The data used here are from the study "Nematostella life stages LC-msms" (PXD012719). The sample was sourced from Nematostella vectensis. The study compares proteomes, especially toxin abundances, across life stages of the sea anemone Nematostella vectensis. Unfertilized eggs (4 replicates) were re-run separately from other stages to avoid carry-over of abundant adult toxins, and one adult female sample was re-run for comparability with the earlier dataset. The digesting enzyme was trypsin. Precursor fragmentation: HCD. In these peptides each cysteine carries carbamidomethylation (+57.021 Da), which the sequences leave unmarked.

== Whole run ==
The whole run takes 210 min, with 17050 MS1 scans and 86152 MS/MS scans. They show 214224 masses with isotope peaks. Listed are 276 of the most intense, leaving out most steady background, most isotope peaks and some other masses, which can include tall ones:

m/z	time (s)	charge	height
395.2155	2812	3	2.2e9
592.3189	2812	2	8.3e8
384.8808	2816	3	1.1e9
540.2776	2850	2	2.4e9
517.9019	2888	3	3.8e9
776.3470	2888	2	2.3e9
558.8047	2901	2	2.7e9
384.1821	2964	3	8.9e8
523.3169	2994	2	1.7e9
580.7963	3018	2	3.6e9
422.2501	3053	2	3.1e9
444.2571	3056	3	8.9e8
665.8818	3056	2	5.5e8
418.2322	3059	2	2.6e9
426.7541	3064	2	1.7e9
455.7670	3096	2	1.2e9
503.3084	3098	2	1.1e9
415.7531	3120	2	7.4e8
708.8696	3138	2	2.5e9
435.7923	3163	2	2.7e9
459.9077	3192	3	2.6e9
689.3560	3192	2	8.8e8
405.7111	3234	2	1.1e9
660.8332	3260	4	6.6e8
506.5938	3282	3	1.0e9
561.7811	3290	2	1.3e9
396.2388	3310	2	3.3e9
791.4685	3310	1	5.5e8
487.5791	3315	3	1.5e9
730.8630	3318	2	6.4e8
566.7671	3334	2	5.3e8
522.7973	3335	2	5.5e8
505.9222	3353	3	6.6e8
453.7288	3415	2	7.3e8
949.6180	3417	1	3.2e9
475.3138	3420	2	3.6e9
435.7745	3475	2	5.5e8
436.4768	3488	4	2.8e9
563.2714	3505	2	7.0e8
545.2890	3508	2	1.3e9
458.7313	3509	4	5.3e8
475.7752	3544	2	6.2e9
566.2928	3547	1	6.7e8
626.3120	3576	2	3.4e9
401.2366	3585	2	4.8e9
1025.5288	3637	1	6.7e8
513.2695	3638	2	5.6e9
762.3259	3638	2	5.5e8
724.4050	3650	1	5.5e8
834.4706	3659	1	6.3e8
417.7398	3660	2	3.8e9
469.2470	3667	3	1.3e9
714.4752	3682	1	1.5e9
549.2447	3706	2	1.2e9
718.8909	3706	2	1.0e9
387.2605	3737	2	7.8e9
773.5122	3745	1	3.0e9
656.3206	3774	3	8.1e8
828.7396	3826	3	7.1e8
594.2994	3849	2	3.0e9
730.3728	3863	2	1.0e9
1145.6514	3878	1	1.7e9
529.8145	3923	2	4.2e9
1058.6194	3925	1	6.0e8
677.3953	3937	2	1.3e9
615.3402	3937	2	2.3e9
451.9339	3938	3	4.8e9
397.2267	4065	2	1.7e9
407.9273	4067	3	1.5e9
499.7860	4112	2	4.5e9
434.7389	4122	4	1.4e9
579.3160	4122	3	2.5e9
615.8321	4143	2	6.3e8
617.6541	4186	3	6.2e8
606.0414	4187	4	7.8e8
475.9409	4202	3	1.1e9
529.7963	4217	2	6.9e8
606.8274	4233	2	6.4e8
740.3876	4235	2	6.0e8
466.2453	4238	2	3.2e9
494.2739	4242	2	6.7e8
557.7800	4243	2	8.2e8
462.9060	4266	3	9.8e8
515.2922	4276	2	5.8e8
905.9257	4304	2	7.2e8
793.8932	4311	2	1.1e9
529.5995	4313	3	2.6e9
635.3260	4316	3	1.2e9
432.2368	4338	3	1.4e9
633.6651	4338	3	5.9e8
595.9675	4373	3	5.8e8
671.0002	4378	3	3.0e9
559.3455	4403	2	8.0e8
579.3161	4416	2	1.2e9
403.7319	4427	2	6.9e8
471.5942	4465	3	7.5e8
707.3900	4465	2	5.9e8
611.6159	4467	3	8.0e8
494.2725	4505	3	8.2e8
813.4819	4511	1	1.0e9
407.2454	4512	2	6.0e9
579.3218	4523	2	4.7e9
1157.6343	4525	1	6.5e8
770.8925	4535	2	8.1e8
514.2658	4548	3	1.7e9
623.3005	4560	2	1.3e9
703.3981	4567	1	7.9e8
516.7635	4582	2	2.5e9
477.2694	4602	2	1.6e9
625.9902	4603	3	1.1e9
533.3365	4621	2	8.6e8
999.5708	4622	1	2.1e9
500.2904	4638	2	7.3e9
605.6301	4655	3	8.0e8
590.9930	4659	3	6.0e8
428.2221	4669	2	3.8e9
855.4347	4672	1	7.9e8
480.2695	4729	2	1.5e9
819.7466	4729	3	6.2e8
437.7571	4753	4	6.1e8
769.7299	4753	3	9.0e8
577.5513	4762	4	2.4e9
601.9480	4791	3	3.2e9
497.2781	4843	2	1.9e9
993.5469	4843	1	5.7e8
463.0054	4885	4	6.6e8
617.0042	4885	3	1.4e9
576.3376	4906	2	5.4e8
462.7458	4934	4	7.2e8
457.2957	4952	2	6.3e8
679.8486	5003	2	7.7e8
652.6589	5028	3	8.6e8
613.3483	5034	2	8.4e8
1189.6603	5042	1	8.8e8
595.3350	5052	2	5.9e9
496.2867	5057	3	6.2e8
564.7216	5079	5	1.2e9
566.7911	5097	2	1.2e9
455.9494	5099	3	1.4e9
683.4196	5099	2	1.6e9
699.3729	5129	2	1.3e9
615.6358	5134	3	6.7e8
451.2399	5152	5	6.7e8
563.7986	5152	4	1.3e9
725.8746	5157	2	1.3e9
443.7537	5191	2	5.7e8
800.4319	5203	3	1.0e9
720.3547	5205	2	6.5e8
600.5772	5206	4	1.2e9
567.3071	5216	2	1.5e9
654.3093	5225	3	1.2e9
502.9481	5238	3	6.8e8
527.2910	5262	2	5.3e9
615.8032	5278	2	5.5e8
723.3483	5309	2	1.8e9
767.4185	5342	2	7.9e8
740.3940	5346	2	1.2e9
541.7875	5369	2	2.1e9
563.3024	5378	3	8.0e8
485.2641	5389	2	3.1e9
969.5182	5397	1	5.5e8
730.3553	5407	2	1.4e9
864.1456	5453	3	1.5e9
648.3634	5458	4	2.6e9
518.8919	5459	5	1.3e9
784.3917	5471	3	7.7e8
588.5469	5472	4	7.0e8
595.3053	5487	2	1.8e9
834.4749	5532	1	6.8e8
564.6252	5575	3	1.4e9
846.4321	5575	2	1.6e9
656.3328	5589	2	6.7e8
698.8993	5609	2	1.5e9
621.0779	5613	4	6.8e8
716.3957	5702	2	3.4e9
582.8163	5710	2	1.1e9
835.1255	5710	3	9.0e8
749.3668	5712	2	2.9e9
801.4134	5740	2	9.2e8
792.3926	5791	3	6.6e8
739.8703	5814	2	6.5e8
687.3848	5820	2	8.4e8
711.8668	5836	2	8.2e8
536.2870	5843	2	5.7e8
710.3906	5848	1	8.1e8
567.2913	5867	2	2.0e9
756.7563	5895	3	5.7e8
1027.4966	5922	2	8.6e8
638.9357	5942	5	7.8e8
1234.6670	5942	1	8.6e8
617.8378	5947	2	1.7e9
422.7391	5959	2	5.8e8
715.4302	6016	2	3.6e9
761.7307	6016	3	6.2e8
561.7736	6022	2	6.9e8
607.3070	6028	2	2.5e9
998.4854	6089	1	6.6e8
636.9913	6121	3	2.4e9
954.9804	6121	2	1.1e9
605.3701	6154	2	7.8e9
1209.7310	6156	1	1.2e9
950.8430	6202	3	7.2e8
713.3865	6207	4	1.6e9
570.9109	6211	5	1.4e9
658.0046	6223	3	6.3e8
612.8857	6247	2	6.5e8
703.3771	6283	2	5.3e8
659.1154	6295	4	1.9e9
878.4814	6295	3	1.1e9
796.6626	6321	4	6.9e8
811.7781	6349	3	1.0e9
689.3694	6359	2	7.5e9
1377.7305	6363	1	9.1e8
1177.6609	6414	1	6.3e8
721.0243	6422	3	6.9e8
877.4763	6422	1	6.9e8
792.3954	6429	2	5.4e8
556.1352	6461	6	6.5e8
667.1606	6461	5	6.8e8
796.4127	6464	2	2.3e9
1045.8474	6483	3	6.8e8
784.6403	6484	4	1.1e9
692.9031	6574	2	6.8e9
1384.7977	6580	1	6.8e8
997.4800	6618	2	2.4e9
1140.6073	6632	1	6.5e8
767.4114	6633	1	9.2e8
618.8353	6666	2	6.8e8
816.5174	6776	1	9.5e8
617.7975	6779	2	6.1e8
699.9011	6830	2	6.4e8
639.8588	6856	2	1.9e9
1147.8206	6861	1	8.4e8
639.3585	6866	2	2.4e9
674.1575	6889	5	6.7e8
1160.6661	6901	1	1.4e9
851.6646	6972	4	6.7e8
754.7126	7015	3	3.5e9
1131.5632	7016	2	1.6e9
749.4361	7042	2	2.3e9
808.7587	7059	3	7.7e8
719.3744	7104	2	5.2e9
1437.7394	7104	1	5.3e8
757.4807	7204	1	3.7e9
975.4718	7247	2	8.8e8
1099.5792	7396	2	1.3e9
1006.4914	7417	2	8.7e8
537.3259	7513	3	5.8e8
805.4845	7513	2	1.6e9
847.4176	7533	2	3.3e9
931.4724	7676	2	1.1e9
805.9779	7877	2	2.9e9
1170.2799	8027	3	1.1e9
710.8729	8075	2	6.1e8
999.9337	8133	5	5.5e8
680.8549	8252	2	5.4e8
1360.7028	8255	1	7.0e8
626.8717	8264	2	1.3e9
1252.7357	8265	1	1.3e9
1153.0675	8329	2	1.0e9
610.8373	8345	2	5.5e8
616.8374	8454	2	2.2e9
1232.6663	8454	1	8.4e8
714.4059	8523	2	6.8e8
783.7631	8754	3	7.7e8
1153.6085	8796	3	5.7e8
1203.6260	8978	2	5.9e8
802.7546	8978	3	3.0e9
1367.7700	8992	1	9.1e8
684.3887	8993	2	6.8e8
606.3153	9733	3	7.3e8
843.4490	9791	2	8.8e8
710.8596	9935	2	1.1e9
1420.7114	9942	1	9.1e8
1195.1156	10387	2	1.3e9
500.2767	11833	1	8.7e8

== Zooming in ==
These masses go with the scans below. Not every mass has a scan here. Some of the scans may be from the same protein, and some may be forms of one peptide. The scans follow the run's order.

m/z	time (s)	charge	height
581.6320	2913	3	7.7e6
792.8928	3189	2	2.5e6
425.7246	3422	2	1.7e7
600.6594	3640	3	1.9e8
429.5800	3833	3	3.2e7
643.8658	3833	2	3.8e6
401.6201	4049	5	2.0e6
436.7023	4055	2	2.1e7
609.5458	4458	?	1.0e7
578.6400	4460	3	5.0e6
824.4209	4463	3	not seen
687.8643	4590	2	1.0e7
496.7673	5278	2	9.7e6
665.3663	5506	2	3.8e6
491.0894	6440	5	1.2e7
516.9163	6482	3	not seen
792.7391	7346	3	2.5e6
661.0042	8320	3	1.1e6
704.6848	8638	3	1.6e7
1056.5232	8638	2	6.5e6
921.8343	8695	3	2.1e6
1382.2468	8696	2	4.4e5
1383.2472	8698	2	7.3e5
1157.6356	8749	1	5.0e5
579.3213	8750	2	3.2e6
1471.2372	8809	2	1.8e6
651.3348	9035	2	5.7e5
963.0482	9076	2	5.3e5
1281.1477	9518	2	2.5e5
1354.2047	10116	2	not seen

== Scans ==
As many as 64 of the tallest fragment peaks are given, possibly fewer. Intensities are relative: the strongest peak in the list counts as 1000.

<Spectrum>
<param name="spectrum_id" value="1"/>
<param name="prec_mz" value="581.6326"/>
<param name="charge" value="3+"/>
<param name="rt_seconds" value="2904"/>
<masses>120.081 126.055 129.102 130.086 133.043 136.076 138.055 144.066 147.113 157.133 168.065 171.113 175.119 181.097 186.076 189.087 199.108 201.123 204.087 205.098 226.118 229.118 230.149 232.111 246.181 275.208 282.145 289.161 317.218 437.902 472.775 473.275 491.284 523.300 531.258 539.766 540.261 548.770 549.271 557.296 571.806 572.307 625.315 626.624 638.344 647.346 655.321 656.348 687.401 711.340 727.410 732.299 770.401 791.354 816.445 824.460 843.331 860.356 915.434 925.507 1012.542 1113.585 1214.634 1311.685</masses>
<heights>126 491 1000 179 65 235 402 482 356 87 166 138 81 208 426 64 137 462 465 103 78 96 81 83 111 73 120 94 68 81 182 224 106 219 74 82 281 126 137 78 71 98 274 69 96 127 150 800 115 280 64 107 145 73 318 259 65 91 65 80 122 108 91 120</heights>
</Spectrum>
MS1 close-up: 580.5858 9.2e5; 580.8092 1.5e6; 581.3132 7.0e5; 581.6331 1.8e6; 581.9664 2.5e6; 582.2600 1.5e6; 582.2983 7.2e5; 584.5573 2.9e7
Top candidate: no peptide assigned

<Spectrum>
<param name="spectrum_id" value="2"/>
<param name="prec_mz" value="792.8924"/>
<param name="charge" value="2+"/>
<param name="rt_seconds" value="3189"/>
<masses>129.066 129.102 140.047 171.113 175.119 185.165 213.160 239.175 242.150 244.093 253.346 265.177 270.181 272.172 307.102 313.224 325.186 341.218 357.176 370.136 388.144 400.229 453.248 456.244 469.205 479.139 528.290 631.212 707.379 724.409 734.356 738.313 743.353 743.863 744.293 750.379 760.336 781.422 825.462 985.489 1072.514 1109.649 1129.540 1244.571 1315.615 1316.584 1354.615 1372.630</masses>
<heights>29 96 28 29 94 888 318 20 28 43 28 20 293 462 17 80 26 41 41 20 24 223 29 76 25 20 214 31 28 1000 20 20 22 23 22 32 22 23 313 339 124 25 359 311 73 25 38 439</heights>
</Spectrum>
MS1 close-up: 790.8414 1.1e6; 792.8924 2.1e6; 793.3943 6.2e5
Top candidate: VIGADGSCTPVQQPR
ID confidence: confident
Annotation: 175.119 y1 | 272.172 y2 | 400.229 y3 | 528.290 y4 | 724.409 y6 | 825.462 y7 | 985.489 y8 | 1072.514 y9 | 1129.540 y10 | 1244.571 y11 | 1315.615 y12 | 1372.630 y13 | 743.353 y14^2+ | 213.160 b2 | 270.181 b3 | 341.218 b4 | 456.244 b5 | 760.336 b8 | 707.379 y6-NH3 | 1354.615 y13-H2O | 734.356 y14-H2O^2+ | 185.165 a2 | 313.224 a4 | 129.066 internal GA | 171.113 internal IG | 242.150 internal IGA | 244.093 internal GAD | 325.186 internal PVQ | 357.176 internal IGAD | 453.248 internal PVQQ

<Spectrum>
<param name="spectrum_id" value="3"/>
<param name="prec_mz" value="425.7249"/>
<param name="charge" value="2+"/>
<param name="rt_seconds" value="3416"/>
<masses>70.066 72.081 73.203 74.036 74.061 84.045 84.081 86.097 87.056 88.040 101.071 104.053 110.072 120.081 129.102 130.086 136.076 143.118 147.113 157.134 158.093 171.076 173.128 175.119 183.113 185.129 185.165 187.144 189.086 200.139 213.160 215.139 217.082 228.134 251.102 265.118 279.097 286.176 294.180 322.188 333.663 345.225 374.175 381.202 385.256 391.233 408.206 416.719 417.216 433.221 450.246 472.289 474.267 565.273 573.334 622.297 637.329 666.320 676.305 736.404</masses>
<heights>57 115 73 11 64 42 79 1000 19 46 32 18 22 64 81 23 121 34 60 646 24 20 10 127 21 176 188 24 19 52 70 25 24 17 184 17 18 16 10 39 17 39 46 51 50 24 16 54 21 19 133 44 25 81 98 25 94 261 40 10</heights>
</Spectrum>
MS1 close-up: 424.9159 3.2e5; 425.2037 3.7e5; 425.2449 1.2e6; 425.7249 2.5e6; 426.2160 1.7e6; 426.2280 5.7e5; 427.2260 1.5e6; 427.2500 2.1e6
Top candidate: ALTDQFR
ID confidence: confident
Annotation: 175.119 y1 | 322.188 y2 | 450.246 y3 | 565.273 y4 | 666.320 y5 | 333.663 y5^2+ | 185.129 b2 | 286.176 b3 | 158.093 y1-NH3 | 433.221 y3-NH3 | 381.202 y6-H2O^2+ | 157.134 a2 | 416.719 precursor-H2O^2+ | 417.216 precursor-NH3^2+ | 187.144 internal LT-CO | 189.086 internal TD-CO | 215.139 internal LT | 217.082 internal TD | 74.061 imm(T) | 84.045 imm(Q-NH3) | 86.097 imm(L/I) | 88.040 imm(D) | 101.071 imm(Q) | 120.081 imm(F)

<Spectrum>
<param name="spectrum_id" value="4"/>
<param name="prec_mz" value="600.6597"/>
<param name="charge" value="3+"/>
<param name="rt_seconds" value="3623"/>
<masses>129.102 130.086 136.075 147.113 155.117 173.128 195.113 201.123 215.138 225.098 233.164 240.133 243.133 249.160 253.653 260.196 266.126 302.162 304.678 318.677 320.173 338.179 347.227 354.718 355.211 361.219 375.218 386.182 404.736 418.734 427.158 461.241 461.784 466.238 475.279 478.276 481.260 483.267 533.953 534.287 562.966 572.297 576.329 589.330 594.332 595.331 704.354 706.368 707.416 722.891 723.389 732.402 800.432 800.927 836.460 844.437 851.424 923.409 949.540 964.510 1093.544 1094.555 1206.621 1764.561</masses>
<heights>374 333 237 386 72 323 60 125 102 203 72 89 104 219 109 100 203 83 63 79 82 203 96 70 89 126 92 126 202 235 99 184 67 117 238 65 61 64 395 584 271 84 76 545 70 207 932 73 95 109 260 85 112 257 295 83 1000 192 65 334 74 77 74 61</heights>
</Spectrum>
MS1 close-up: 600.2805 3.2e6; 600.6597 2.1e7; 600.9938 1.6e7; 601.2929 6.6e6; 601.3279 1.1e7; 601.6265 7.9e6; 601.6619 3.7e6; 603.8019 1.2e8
Top candidate: LTHQKVELFDNQSIK
ID confidence: likely
Annotation: 147.113 y1 | 260.196 y2 | 347.227 y3 | 475.279 y4 | 589.330 y5 | 704.354 y6 | 851.424 y7 | 964.510 y8 | 1093.544 y9 | 562.966 y14^3+ | 215.138 b2 | 304.678 b5^2+ | 707.416 b6 | 836.460 b7 | 418.734 b7^2+ | 949.540 b8 | 129.102 y1-H2O | 130.086 y1-NH3 | 572.297 y5-NH3 | 173.128 internal SI-CO | 201.123 internal SI | 243.133 internal EL | 266.126 internal HQ | 1094.555 y9 M+1

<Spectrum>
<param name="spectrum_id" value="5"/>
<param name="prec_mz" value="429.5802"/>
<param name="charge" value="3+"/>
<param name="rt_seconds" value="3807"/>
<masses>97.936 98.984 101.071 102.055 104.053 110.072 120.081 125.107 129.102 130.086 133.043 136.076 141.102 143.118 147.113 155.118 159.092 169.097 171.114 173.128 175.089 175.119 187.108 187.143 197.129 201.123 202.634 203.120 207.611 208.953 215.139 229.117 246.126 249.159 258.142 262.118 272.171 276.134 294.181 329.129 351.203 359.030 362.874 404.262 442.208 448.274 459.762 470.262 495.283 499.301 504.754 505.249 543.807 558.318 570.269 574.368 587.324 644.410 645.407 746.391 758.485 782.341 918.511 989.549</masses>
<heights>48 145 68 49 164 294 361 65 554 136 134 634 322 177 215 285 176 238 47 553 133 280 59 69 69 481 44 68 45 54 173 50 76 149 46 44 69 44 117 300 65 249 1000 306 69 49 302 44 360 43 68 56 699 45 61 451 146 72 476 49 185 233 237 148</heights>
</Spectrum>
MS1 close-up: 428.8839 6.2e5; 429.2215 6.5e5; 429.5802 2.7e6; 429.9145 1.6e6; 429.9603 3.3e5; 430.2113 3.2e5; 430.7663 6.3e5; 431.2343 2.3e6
Top candidate: LSPACLAGITKR
ID confidence: confident
Annotation: 175.119 y1 | 404.262 y3 | 202.634 y3^2+ | 574.368 y5 | 645.407 y6 | 758.485 y7 | 918.511 y8 | 459.762 y8^2+ | 989.549 y9 | 495.283 y9^2+ | 543.807 y10^2+ | 362.874 y10^3+ | 587.324 y11^2+ | 201.123 b2 | 351.203 b4-H2O | 173.128 a2 | 329.129 internal PAC | 442.208 internal PACL | 570.269 internal PACLAG | 133.043 imm(C(cam))

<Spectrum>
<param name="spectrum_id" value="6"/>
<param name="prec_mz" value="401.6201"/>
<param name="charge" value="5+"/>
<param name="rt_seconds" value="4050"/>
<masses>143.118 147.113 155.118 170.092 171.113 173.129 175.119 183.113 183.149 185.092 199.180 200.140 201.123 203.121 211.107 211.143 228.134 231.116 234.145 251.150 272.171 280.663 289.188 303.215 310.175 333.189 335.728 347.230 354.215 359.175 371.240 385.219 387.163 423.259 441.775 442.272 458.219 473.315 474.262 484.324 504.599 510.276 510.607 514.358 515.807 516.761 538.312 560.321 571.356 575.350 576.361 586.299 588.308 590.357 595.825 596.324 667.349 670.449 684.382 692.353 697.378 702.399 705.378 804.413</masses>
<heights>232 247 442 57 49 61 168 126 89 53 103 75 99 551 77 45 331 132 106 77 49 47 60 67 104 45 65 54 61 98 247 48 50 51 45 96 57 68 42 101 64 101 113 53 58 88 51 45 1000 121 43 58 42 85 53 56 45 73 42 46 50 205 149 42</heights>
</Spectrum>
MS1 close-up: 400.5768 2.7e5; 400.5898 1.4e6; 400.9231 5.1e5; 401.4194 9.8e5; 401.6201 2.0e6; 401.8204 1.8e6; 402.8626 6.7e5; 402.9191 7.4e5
Top candidate: LNMVQNLDKHLHHLYK selected as M+1
ID confidence: confident
Annotation: 147.113 y1 | 310.175 y2 | 423.259 y3 | 560.321 y4 | 280.663 y4^2+ | 697.378 y5 | 474.262 y7^2+ | 538.312 y8^2+ | 595.825 y9^2+ | 228.134 b2 | 359.175 b3 | 586.299 b5 | 211.107 b2-NH3 | 588.308 b10-H2O^2+ | 200.140 a2 | 596.324 y9^2+ M+1

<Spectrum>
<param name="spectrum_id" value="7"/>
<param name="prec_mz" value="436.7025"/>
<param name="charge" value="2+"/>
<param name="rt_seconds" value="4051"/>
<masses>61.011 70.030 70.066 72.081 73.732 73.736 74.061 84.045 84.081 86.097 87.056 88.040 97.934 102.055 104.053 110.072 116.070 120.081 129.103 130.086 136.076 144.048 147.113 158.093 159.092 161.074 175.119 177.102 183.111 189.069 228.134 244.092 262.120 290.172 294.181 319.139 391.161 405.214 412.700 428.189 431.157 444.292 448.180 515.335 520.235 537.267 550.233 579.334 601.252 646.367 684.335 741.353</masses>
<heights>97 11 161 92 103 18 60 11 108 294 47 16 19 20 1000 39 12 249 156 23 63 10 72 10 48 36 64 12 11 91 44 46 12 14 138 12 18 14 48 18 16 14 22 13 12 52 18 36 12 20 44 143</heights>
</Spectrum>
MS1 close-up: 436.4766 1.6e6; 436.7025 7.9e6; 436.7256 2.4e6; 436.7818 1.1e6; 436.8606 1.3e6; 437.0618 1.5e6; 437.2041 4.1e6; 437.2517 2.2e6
Top candidate: MGFNEFK
ID confidence: confident
Annotation: 147.113 y1 | 294.181 y2 | 537.267 y4 | 684.335 y5 | 741.353 y6 | 189.069 b2 | 129.103 y1-H2O | 130.086 y1-NH3 | 405.214 y3-H2O | 520.235 y4-NH3 | 161.074 a2 | 428.189 precursor-NH3^2+ | 244.092 internal NE | 262.120 internal FN | 319.139 internal GFN | 391.161 internal FNE | 448.180 internal GFNE | 84.045 imm(E-H2O) | 84.081 imm(K-NH3) | 87.056 imm(N) | 102.055 imm(E) | 104.053 imm(M) | 120.081 imm(F)

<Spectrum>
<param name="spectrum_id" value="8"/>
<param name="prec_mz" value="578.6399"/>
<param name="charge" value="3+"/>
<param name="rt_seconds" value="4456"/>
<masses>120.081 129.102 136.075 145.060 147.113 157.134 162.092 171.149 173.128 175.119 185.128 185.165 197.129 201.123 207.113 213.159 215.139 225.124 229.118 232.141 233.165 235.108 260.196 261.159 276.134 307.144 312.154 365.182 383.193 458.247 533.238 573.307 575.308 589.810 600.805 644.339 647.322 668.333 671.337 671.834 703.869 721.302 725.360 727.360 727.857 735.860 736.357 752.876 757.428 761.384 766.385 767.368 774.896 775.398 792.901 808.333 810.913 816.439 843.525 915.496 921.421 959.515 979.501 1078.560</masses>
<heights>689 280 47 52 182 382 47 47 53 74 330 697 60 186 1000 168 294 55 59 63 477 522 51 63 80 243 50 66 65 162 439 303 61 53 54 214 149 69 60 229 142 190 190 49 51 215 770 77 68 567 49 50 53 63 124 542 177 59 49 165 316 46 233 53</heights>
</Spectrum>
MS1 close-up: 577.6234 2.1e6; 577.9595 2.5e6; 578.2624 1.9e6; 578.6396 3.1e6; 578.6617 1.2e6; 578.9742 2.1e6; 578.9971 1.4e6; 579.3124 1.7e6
Top candidate: LVDIDDEFKENLRK
ID confidence: confident
Annotation: 147.113 y1 | 589.810 y9^2+ | 647.322 y10^2+ | 703.869 y11^2+ | 761.384 y12^2+ | 810.913 y13^2+ | 213.159 b2 | 129.102 y1-H2O | 752.876 y12-NH3^2+ | 185.165 a2 | 120.081 imm(F)
Likely interfering peptide: SFLSGMPECK/2 at m/z 578.26, with 235.108 b2 | 307.144 y2 | 533.238 y4 | 721.302 y6 | 808.333 y7 | 921.421 y8

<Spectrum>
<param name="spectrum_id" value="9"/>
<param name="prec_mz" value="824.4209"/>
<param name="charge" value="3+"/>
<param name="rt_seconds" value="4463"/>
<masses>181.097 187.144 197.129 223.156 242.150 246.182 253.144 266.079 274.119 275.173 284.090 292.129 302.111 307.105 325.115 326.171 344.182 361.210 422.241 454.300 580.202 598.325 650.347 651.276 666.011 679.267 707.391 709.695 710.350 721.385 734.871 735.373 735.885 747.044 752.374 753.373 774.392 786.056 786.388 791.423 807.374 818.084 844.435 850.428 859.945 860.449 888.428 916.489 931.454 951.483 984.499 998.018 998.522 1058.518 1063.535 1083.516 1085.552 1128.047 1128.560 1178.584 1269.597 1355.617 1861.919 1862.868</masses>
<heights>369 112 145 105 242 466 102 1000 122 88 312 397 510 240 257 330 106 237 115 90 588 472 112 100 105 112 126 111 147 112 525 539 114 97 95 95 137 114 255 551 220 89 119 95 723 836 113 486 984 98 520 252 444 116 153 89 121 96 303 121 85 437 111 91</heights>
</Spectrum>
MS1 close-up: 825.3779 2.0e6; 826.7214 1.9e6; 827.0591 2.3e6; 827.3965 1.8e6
Top candidate: ITEMYLHITGDQFGRPIHGQR selected as M+2
ID confidence: confident
Annotation: 707.391 y6 | 598.325 y10^2+ | 734.871 y13^2+ | 791.423 y14^2+ | 859.945 y15^2+ | 916.489 y16^2+ | 998.018 y17^2+ | 1063.535 y18^2+ | 752.374 y19^3+ | 1178.584 y20^2+ | 786.056 y20^3+ | 344.182 b3 | 888.428 b7 | 197.129 b2-H2O | 326.171 b3-H2O | 187.144 a2 | 818.084 precursor-NH3^3+ | 735.373 y13^2+ M+1 | 786.388 y20^3+ M+1 | 860.449 y15^2+ M+1 | 998.522 y17^2+ M+1

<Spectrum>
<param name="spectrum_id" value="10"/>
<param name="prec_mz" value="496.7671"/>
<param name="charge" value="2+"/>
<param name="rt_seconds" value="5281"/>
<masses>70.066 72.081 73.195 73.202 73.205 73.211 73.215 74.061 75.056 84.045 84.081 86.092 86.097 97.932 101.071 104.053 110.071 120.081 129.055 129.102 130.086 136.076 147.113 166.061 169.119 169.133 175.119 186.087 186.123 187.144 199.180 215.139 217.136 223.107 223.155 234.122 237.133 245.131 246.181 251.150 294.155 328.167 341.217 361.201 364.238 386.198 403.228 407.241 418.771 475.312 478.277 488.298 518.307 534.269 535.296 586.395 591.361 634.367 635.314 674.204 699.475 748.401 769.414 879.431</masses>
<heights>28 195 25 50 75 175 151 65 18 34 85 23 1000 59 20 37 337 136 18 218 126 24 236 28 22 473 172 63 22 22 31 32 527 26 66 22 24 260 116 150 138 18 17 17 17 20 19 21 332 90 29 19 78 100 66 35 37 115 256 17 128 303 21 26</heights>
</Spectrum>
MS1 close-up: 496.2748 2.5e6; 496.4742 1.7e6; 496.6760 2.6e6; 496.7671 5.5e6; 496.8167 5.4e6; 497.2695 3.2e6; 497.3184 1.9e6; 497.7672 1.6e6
Top candidate: LMITMLDR
ID confidence: confident
Annotation: 175.119 y1 | 403.228 y3 | 534.269 y4 | 635.314 y5 | 748.401 y6 | 879.431 y7 | 245.131 b2 | 386.198 y3-NH3 | 217.136 a2 | 74.061 imm(T) | 86.097 imm(L/I) | 104.053 imm(M)

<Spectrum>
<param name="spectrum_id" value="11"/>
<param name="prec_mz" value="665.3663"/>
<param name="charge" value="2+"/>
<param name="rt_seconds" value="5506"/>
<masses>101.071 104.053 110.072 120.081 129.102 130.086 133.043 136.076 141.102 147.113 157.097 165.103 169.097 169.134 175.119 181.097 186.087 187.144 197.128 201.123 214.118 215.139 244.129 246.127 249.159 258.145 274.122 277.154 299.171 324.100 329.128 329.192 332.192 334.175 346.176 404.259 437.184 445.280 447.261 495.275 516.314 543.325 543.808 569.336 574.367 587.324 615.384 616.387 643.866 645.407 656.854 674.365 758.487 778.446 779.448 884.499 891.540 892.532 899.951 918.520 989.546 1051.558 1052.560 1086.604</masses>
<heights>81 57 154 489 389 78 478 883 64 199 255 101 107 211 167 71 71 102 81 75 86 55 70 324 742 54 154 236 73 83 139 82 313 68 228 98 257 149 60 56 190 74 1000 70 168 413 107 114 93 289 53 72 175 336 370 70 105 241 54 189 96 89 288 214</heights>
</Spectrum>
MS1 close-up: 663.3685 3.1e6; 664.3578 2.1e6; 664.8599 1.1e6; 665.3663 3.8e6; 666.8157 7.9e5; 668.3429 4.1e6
Against scan 5, the neutral mass is about 43.00 Da heavier. Shared peaks include scan 5's y3, y5, y6, y7, y8, y9, y10^2+ and y11^2+. Shifted by that mass: scan 5's b2 to 244.129.
Top candidate: [Carbamyl]-LSPACLAGITKR
ID confidence: probable
Annotation: 175.119 y1 | 404.259 y3 | 574.367 y5 | 645.407 y6 | 758.487 y7 | 918.520 y8 | 989.546 y9 | 1086.604 y10 | 543.808 y10^2+ | 587.324 y11^2+ | 157.097 b1 | 244.129 b2 | 129.102 a1 | 656.854 precursor-NH3^2+ | 329.128 internal PAC | 133.043 imm(C(cam))

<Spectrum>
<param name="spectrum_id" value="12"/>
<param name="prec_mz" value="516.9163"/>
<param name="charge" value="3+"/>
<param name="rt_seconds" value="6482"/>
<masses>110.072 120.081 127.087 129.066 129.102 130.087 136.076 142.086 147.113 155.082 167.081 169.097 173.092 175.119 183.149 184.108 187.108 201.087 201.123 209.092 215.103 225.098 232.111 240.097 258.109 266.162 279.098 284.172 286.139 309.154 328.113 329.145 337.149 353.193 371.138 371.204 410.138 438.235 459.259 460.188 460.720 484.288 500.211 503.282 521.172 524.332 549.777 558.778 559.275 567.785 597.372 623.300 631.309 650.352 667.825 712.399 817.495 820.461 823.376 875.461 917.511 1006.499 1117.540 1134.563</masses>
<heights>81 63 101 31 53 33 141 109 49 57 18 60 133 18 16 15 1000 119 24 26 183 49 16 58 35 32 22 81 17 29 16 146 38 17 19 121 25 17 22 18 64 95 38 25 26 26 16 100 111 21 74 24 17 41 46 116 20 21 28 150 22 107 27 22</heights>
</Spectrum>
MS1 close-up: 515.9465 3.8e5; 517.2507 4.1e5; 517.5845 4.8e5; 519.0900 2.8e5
Top candidate: DVAEQMYDILSHK
ID confidence: confident
Annotation: 147.113 y1 | 284.172 y2 | 371.204 y3 | 484.288 y4 | 597.372 y5 | 712.399 y6 | 875.461 y7 | 438.235 y7^2+ | 1006.499 y8 | 1134.563 y9 | 567.785 y9^2+ | 667.825 y11^2+ | 215.103 b2 | 286.139 b3 | 129.102 y1-H2O | 130.087 y1-NH3 | 266.162 y2-H2O | 353.193 y3-H2O | 1117.540 y9-NH3 | 558.778 y9-H2O^2+ | 559.275 y9-NH3^2+ | 623.300 y10-H2O^2+ | 187.108 a2 | 173.092 internal AE-CO | 201.087 internal AE | 201.123 internal LS | 225.098 internal SH | 240.097 internal EQ-H2O | 258.109 internal EQ | 279.098 internal YD | 329.145 internal AEQ | 410.138 internal MYD | 460.188 internal AEQM | 110.072 imm(H) | 136.076 imm(Y)

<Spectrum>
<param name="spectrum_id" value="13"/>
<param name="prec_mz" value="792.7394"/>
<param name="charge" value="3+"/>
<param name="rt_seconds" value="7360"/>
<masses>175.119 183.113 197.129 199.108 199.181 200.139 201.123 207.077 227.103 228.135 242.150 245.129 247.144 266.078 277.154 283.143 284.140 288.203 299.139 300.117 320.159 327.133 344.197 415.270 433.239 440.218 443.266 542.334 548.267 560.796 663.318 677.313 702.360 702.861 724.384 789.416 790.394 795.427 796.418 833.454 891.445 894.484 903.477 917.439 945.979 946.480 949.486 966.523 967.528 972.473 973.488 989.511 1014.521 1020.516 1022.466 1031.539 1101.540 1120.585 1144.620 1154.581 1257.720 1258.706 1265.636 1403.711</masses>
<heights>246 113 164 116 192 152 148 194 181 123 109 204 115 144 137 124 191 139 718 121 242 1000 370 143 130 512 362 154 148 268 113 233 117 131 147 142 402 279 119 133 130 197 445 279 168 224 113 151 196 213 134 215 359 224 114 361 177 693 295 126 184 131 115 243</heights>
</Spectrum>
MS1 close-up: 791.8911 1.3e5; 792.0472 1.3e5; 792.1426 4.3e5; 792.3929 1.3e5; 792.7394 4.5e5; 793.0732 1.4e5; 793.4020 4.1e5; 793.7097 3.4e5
Top candidate: VPFVVPDSMPWPEVANAINHR selected as M+1
ID confidence: confident
Annotation: 175.119 y1 | 724.384 y6 | 795.427 y7 | 894.484 y8 | 1120.585 y10 | 560.796 y10^2+ | 1403.711 y12 | 702.360 y12^2+ | 917.439 y16^2+ | 197.129 b2 | 344.197 b3 | 443.266 b4 | 542.334 b5 | 972.473 b9 | 415.270 a4 | 300.117 internal PDS | 702.861 y12^2+ M+1

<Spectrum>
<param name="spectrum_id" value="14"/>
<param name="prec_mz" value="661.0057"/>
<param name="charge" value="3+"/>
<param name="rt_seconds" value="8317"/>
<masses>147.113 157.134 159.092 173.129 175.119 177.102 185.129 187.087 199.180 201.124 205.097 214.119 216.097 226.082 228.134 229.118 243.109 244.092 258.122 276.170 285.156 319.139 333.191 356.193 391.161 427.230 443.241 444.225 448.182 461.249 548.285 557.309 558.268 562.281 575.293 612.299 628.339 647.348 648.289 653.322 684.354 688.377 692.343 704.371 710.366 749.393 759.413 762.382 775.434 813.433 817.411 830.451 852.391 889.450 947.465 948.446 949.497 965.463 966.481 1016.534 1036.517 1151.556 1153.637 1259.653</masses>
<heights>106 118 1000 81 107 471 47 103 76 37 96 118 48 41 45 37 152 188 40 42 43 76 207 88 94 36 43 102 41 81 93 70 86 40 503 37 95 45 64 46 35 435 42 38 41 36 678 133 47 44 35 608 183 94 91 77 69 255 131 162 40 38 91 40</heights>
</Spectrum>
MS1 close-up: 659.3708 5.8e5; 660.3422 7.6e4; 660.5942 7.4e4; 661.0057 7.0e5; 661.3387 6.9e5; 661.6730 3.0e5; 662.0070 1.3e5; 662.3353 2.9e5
Top candidate: GFNEFKELWAALNQWK
ID confidence: confident
Annotation: 147.113 y1 | 333.191 y2 | 461.249 y3 | 575.293 y4 | 688.377 y5 | 759.413 y6 | 830.451 y7 | 1016.534 y8 | 205.097 b2 | 319.139 b3 | 448.182 b4 | 852.391 b7 | 965.463 b8 | 1151.556 b9 | 443.241 y3-H2O | 444.225 y3-NH3 | 558.268 y4-NH3 | 813.433 y7-NH3 | 187.087 b2-H2O | 947.465 b8-H2O | 948.446 b8-NH3 | 177.102 a2 | 157.134 internal AL-CO | 185.129 internal AL | 216.097 internal NE-CO | 226.082 internal NE-H2O | 228.134 internal LN | 243.109 internal NQ | 244.092 internal NE | 258.122 internal WA | 276.170 internal FK | 356.193 internal LNQ | 391.161 internal FNE | 427.230 internal ALNQ | 557.309 internal KELW | 159.092 imm(W)

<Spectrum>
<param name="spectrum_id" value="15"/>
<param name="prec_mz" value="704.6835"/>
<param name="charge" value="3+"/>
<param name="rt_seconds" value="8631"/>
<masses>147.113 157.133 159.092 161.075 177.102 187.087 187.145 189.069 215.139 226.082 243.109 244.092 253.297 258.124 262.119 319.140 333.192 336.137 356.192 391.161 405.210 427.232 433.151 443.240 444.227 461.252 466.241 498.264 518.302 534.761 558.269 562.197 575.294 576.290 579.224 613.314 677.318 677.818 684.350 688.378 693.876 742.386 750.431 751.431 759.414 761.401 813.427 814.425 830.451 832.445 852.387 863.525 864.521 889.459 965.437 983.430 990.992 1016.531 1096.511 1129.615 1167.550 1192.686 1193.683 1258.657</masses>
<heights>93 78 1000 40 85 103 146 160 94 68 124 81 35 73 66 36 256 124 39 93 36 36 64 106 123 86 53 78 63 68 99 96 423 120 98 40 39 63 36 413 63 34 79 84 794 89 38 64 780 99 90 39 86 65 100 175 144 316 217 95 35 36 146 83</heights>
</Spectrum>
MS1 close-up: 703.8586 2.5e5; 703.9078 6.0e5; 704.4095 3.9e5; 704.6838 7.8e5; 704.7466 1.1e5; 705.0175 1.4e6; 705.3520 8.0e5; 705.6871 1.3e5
Relative to scan 14, this peptide measures about 131.03 Da heavier. The peaks in common include scan 14's y1, y2, y3, y4, y5, y6, y7 and y8. Shifted by that mass: that scan's b2 to 336.137 (b3 here), b4 to 579.224 (b5 here), b7 to 983.430 (b8 here), b8 to 1096.511 (b9 here).
Top candidate: MGFNEFKELWAALNQWK
ID confidence: confident
Annotation: 147.113 y1 | 333.192 y2 | 461.252 y3 | 575.294 y4 | 688.378 y5 | 759.414 y6 | 830.451 y7 | 1016.531 y8 | 1129.615 y9 | 1258.657 y10 | 693.876 y11^2+ | 189.069 b2 | 336.137 b3 | 579.224 b5 | 983.430 b8 | 1096.511 b9 | 677.318 b11^2+ | 443.240 y3-H2O | 444.227 y3-NH3 | 558.269 y4-NH3 | 742.386 y6-NH3 | 813.427 y7-NH3 | 433.151 b4-NH3 | 562.197 b5-NH3 | 161.075 a2 | 226.082 internal NE-H2O | 243.109 internal NQ | 244.092 internal NE | 258.124 internal WA | 262.119 internal FN | 319.140 internal GFN | 356.192 internal LNQ | 391.161 internal FNE | 405.210 internal EFK | 427.232 internal ALNQ | 159.092 imm(W) | 677.818 b11^2+ M+1

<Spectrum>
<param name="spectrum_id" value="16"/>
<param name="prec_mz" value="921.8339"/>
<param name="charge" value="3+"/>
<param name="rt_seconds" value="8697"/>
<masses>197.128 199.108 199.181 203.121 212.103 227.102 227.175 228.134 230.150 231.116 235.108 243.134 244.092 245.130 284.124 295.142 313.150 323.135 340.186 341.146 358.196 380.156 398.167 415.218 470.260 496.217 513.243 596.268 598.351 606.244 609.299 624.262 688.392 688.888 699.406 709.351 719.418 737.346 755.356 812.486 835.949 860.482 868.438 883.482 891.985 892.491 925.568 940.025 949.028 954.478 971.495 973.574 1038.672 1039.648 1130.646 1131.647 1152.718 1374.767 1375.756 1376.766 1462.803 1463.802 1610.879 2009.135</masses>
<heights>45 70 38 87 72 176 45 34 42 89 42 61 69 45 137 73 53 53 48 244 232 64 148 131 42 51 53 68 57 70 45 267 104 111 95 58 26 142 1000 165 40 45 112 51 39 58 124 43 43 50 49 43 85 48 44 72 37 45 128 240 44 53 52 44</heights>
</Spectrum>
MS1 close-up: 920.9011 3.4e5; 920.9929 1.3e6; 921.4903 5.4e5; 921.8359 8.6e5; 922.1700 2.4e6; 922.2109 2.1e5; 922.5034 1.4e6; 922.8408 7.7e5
Top candidate: ITKLDQILLNGNNITMLIPGGEGPEI
ID confidence: probable
Annotation: 358.196 y3 | 415.218 y4 | 755.356 y8 | 868.438 y9 | 699.406 b6 | 812.486 b7 | 925.568 b8 | 891.985 b16^2+ | 2009.135 b18 | 243.134 y2-H2O | 340.186 y3-H2O | 737.346 y8-H2O | 197.128 b2-H2O | 883.482 b16-NH3^2+ | 940.025 b17-NH3^2+ | 199.108 internal PE-CO | 199.181 internal IL-CO | 212.103 internal PGG | 227.102 internal PE | 227.175 internal IL | 228.134 internal LN | 230.150 internal TK | 244.092 internal DQ | 245.130 internal ML | 284.124 internal EGP | 341.146 internal PGGE | 398.167 internal PGGEG | 470.260 internal LDQI | 892.491 b16^2+ M+1

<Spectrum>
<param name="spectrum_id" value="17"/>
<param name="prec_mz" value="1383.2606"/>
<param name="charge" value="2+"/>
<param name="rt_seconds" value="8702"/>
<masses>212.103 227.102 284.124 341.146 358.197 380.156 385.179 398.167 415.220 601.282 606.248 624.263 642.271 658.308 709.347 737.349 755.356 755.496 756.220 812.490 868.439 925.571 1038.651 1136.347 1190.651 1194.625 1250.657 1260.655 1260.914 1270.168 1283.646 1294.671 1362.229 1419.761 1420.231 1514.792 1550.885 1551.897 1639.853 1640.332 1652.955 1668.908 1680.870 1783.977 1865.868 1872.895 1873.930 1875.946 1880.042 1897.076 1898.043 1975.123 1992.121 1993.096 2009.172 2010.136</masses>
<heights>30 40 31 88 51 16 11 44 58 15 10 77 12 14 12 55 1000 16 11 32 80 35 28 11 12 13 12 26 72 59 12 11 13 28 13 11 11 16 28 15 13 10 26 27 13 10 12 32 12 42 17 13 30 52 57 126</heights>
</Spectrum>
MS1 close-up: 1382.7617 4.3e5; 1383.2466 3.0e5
Top candidate: ITKLDQILLN[Deamidated]GNNITMLIPGGEGPEI selected as M+1
ID confidence: likely
Runners-up: ITKLDQILLNGN[Deamidated]NITMLIPGGEGPEI selected as M+1 (unlikely); ITKLDQILLNGNN[Deamidated]ITMLIPGGEGPEI selected as M+1 (unlikely)
Annotation for the leading candidate: 358.197 y3 | 415.220 y4 | 601.282 y6 | 658.308 y7 | 755.356 y8 | 868.439 y9 | 812.490 b7 | 925.571 b8 | 1038.651 b9 | 1551.897 b14 | 1652.955 b15 | 1783.977 b16 | 1897.076 b17 | 2010.136 b18 | 737.349 y8-H2O | 1880.042 b17-NH3 | 1992.121 b18-H2O | 1993.096 b18-NH3 | 212.103 internal PGG | 227.102 internal PE | 284.124 internal EGP | 341.146 internal PGGE | 398.167 internal PGGEG

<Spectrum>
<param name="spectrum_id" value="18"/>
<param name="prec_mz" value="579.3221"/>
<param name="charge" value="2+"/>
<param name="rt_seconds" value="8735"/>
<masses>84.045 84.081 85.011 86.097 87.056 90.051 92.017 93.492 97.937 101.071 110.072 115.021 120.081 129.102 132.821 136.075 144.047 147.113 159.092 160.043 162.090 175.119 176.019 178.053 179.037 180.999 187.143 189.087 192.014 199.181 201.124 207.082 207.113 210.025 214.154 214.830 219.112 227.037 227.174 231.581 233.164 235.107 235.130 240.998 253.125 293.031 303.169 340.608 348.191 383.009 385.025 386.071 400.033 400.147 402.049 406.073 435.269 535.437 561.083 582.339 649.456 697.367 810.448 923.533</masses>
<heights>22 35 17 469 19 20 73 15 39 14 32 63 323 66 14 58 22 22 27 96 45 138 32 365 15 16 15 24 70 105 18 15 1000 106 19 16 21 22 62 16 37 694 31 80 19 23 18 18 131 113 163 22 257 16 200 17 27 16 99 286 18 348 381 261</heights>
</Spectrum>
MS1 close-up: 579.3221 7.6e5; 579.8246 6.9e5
Top candidate: SFLLDFFLR
ID confidence: confident
Annotation: 175.119 y1 | 435.269 y3 | 582.339 y4 | 697.367 y5 | 810.448 y6 | 923.533 y7 | 235.107 b2 | 348.191 b3 | 207.113 a2 | 199.181 internal LL-CO | 227.174 internal LL | 86.097 imm(L/I) | 120.081 imm(F)

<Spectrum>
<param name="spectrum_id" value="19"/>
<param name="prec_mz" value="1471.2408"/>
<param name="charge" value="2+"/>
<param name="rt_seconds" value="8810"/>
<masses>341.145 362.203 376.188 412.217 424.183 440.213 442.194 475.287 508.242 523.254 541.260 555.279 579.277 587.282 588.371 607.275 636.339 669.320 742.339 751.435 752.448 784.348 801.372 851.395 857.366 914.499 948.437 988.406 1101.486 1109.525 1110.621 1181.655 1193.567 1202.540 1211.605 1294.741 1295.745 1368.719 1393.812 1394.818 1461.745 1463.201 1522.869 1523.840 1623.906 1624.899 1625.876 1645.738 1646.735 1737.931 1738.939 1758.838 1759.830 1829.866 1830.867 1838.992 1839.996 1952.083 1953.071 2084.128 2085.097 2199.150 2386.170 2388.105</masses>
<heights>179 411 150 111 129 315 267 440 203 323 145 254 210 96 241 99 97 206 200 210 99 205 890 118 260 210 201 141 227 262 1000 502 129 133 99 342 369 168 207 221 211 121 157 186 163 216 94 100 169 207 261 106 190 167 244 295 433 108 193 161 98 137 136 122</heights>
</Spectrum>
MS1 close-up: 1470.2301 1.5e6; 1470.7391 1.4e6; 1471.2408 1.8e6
Top candidate: SYKEAYDMLTNTEVLAPVYYILGGTK selected as M+2
ID confidence: confident
Annotation: 362.203 y4 | 475.287 y5 | 588.371 y6 | 751.435 y7 | 914.499 y8 | 1110.621 y10 | 1181.655 y11 | 1294.741 y12 | 1393.812 y13 | 1522.869 y14 | 1623.906 y15 | 1737.931 y16 | 1838.992 y17 | 1952.083 y18 | 508.242 b4 | 579.277 b5 | 742.339 b6 | 857.366 b7 | 988.406 b8 | 1101.486 b9 | 1202.540 b10 | 1645.738 b14 | 1758.838 b15 | 1829.866 b16 | 1461.745 precursor-NH3^2+ | 523.254 internal PVYY | 636.339 internal PVYYI | 1295.745 y12 M+1 | 1394.818 y13 M+1 | 1624.899 y15 M+1 | 1646.735 b14 M+1 | 1738.939 y16 M+1 | 1759.830 b15 M+1 | 1830.867 b16 M+1 | 1839.996 y17 M+1 | 1953.071 y18 M+1

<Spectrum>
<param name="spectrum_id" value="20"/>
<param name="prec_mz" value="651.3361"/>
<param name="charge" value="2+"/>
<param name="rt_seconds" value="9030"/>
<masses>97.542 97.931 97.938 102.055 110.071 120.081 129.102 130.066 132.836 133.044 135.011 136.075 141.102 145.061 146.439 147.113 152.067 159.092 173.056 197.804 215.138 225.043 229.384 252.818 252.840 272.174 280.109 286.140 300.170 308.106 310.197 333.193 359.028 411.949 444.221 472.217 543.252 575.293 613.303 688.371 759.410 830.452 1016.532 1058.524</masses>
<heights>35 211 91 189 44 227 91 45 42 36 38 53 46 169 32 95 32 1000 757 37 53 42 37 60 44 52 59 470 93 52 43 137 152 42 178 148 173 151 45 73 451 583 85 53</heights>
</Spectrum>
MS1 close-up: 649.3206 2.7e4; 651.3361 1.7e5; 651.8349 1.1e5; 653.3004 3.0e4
Against scan 14, the neutral mass is about 679.34 Da lighter. The peaks in common include scan 14's y1, y2, y4, y5, y6, y7 and y8. Moved by the same mass: that scan's b7 to 173.056 (b1 here), b9 to 472.217 (b3 here).
Top candidate: [Carbamyl]-ELWAALNQWK
ID confidence: probable
Annotation: 147.113 y1 | 333.193 y2 | 575.293 y4 | 688.371 y5 | 759.410 y6 | 830.452 y7 | 1016.532 y8 | 173.056 b1 | 286.140 b2 | 472.217 b3 | 543.252 b4 | 129.102 y1-H2O | 145.061 a1 | 444.221 a3 | 272.174 internal LW-CO | 300.170 internal LW | 102.055 imm(E) | 159.092 imm(W)

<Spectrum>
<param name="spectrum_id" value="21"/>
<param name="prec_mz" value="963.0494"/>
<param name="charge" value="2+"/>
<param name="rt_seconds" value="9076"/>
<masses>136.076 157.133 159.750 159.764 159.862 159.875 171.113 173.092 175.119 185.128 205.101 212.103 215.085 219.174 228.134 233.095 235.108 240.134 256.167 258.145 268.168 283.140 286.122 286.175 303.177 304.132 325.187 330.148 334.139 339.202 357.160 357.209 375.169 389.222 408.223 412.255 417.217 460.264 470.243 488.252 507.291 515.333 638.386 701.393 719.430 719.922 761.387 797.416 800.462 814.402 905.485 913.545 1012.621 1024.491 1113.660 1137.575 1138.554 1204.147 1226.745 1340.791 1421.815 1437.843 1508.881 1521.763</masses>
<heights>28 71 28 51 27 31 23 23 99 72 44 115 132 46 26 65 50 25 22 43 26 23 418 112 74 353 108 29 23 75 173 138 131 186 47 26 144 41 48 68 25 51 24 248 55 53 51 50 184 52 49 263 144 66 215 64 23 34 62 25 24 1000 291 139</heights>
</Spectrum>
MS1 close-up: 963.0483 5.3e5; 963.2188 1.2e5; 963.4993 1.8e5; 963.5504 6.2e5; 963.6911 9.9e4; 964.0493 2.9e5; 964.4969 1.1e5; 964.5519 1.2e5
Top candidate: MTAIAPNLTVLVGELVGAR
ID confidence: confident
Annotation: 175.119 y1 | 303.177 y3 | 515.333 y5 | 701.393 y7 | 800.462 y8 | 913.545 y9 | 1012.621 y10 | 1113.660 y11 | 1226.745 y12 | 1340.791 y13 | 1437.843 y14 | 719.430 y14^2+ | 1508.881 y15 | 233.095 b2 | 304.132 b3 | 417.217 b4 | 488.252 b5 | 215.085 b2-H2O | 286.122 b3-H2O | 470.243 b5-H2O | 205.101 a2 | 389.222 a4 | 157.133 internal AI-CO | 173.092 internal TA | 185.128 internal AI | 212.103 internal PN | 228.134 internal NL | 256.167 internal AIA | 268.168 internal TAI-H2O | 283.140 internal APN | 286.175 internal TAI | 325.187 internal PNL | 638.386 internal PNLTVL

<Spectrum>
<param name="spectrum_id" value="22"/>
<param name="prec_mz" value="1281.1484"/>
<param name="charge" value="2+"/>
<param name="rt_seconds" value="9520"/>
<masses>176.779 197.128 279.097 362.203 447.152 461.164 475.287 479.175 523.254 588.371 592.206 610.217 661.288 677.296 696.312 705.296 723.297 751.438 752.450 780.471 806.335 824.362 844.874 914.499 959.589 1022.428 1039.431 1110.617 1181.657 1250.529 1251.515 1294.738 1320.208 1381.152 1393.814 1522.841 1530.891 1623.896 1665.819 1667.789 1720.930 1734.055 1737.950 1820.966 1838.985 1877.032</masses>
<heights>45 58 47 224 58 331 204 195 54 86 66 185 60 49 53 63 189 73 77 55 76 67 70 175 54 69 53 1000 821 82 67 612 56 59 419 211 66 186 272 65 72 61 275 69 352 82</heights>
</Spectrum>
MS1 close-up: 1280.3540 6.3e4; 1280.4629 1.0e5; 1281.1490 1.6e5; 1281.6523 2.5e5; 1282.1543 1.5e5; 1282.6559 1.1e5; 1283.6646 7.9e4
Top candidate: EAYDMLTNTEVLAPVYYILGGTK
ID confidence: confident
Annotation: 362.203 y4 | 475.287 y5 | 588.371 y6 | 751.438 y7 | 914.499 y8 | 1110.617 y10 | 1181.657 y11 | 1294.738 y12 | 1393.814 y13 | 1522.841 y14 | 1623.896 y15 | 1737.950 y16 | 1838.985 y17 | 479.175 b4 | 610.217 b5 | 723.297 b6 | 1039.431 b9 | 1720.930 y16-NH3 | 1820.966 y17-H2O | 461.164 b4-H2O | 592.206 b5-H2O | 705.296 b6-H2O | 806.335 b7-H2O | 1250.529 b11-NH3 | 197.128 internal PV | 279.097 internal YD | 523.254 internal PVYY

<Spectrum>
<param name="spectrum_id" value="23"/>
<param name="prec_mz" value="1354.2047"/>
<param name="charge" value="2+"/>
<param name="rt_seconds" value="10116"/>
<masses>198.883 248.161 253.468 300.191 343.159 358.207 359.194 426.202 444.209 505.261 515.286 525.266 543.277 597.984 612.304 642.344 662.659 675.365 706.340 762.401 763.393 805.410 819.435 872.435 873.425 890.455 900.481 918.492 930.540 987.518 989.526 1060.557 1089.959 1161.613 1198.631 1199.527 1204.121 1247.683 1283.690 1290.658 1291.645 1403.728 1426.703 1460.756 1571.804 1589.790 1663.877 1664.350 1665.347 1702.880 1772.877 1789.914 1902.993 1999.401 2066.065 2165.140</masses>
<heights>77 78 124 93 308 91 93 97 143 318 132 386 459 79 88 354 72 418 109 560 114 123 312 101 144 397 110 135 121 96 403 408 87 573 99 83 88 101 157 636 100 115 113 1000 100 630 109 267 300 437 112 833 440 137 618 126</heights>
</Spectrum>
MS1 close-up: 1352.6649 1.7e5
Top candidate: VGADSLVYLSLEGLETAVQSGIQETK
ID confidence: confident
Annotation: 248.161 y2 | 505.261 y4 | 675.365 y6 | 762.401 y7 | 890.455 y8 | 989.526 y9 | 1060.557 y10 | 1161.613 y11 | 1290.658 y12 | 1403.728 y13 | 1460.756 y14 | 1589.790 y15 | 1702.880 y16 | 1789.914 y17 | 1902.993 y18 | 2066.065 y19 | 2165.140 y20 | 343.159 b4 | 543.277 b6 | 642.344 b7 | 805.410 b8 | 918.492 b9 | 359.194 y3-H2O | 872.435 y8-H2O | 873.425 y8-NH3 | 1571.804 y15-H2O | 1772.877 y17-NH3 | 525.266 b6-H2O | 900.481 b9-H2O | 987.518 b10-H2O | 515.286 a6 | 300.191 internal SLV

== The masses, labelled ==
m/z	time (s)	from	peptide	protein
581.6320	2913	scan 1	unknown	-
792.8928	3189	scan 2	VIGADGSCTPVQQPR	Signal transducer and activator of transcription (A7S084)
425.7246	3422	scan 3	ALTDQFR	EF-hand domain-containing protein (A7RI54)
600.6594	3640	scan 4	LTHQKVELFDNQSIK (uncertain)	-
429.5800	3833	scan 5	LSPACLAGITKR	EF-hand domain-containing protein (A7RI54)
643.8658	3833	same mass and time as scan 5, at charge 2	LSPACLAGITKR	EF-hand domain-containing protein (A7RI54)
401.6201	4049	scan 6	LNMVQNLDKHLHHLYK selected as M+1	Signal transducer and activator of transcription (A7S084)
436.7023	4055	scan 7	MGFNEFK	EF-hand domain-containing protein (A7RI54)
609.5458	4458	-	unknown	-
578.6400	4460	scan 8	LVDIDDEFKENLRK	GB1/RHD3-type G domain-containing protein (A7RZT7)
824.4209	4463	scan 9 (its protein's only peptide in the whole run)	ITEMYLHITGDQFGRPIHGQR selected as M+2	MIR domain-containing protein (A7RSN3) (rests on one peptide)
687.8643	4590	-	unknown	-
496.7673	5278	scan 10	LMITMLDR	EF-hand domain-containing protein (A7RI54)
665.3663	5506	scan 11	[Carbamyl]-LSPACLAGITKR	EF-hand domain-containing protein (A7RI54)
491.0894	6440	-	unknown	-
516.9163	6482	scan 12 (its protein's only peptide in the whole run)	DVAEQMYDILSHK	ADP-ribosylation factor-related protein 1 (A7REZ8) (rests on one peptide)
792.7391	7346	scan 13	VPFVVPDSMPWPEVANAINHR selected as M+1	Signal transducer and activator of transcription (A7S084)
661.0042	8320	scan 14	GFNEFKELWAALNQWK	EF-hand domain-containing protein (A7RI54)
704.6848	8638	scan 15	MGFNEFKELWAALNQWK	EF-hand domain-containing protein (A7RI54)
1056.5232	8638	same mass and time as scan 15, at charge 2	MGFNEFKELWAALNQWK	EF-hand domain-containing protein (A7RI54)
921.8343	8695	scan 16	ITKLDQILLNGNNITMLIPGGEGPEI	LSM5
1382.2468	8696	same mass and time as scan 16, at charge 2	ITKLDQILLNGNNITMLIPGGEGPEI	LSM5
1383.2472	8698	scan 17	ITKLDQILLN[Deamidated]GNNITMLIPGGEGPEI selected as M+1 (uncertain)	LSM5
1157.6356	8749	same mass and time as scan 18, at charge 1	SFLLDFFLR	GB1/RHD3-type G domain-containing protein (A7RZT7)
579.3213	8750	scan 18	SFLLDFFLR	GB1/RHD3-type G domain-containing protein (A7RZT7)
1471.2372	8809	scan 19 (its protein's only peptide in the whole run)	SYKEAYDMLTNTEVLAPVYYILGGTK selected as M+2	Acid ceramidase (A7SNP3) (rests on one peptide)
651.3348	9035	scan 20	[Carbamyl]-ELWAALNQWK	EF-hand domain-containing protein (A7RI54)
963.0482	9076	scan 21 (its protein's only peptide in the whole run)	MTAIAPNLTVLVGELVGAR	Nucleolar protein 58 (A7RI45) (rests on one peptide)
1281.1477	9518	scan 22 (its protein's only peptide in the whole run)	EAYDMLTNTEVLAPVYYILGGTK	Acid ceramidase (A7SNP3) (rests on one peptide)
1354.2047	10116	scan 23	VGADSLVYLSLEGLETAVQSGIQETK	Amidophosphoribosyltransferase (A7T274)

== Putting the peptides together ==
- Scans 2, 6 and 13: 3 peptides of Signal transducer and activator of transcription (NEMVEDRAFT_v1g241935, A7S084). These scans cover residues 252-267, 517-537 and 727-741 of its 833 residues.
- Scans 3, 5, 7, 10, 11, 14, 15 and 20: 7 peptides of EF-hand domain-containing protein (NEMVEDRAFT_v1g81972, A7RI54). These scans cover residues 46-53, 59-75, 105-116 and 137-143 of its 161 residues.
- Scans 8 and 18: 2 peptides of GB1/RHD3-type G domain-containing protein (NEMVEDRAFT_v1g99345, A7RZT7). These scans cover residues 53-61 and 259-272 of its 514 residues.
- Scans 19 and 22: 2 peptides of Acid ceramidase (NEMVEDRAFT_v1g246414, A7SNP3). These scans cover residues 272-297 of its 405 residues.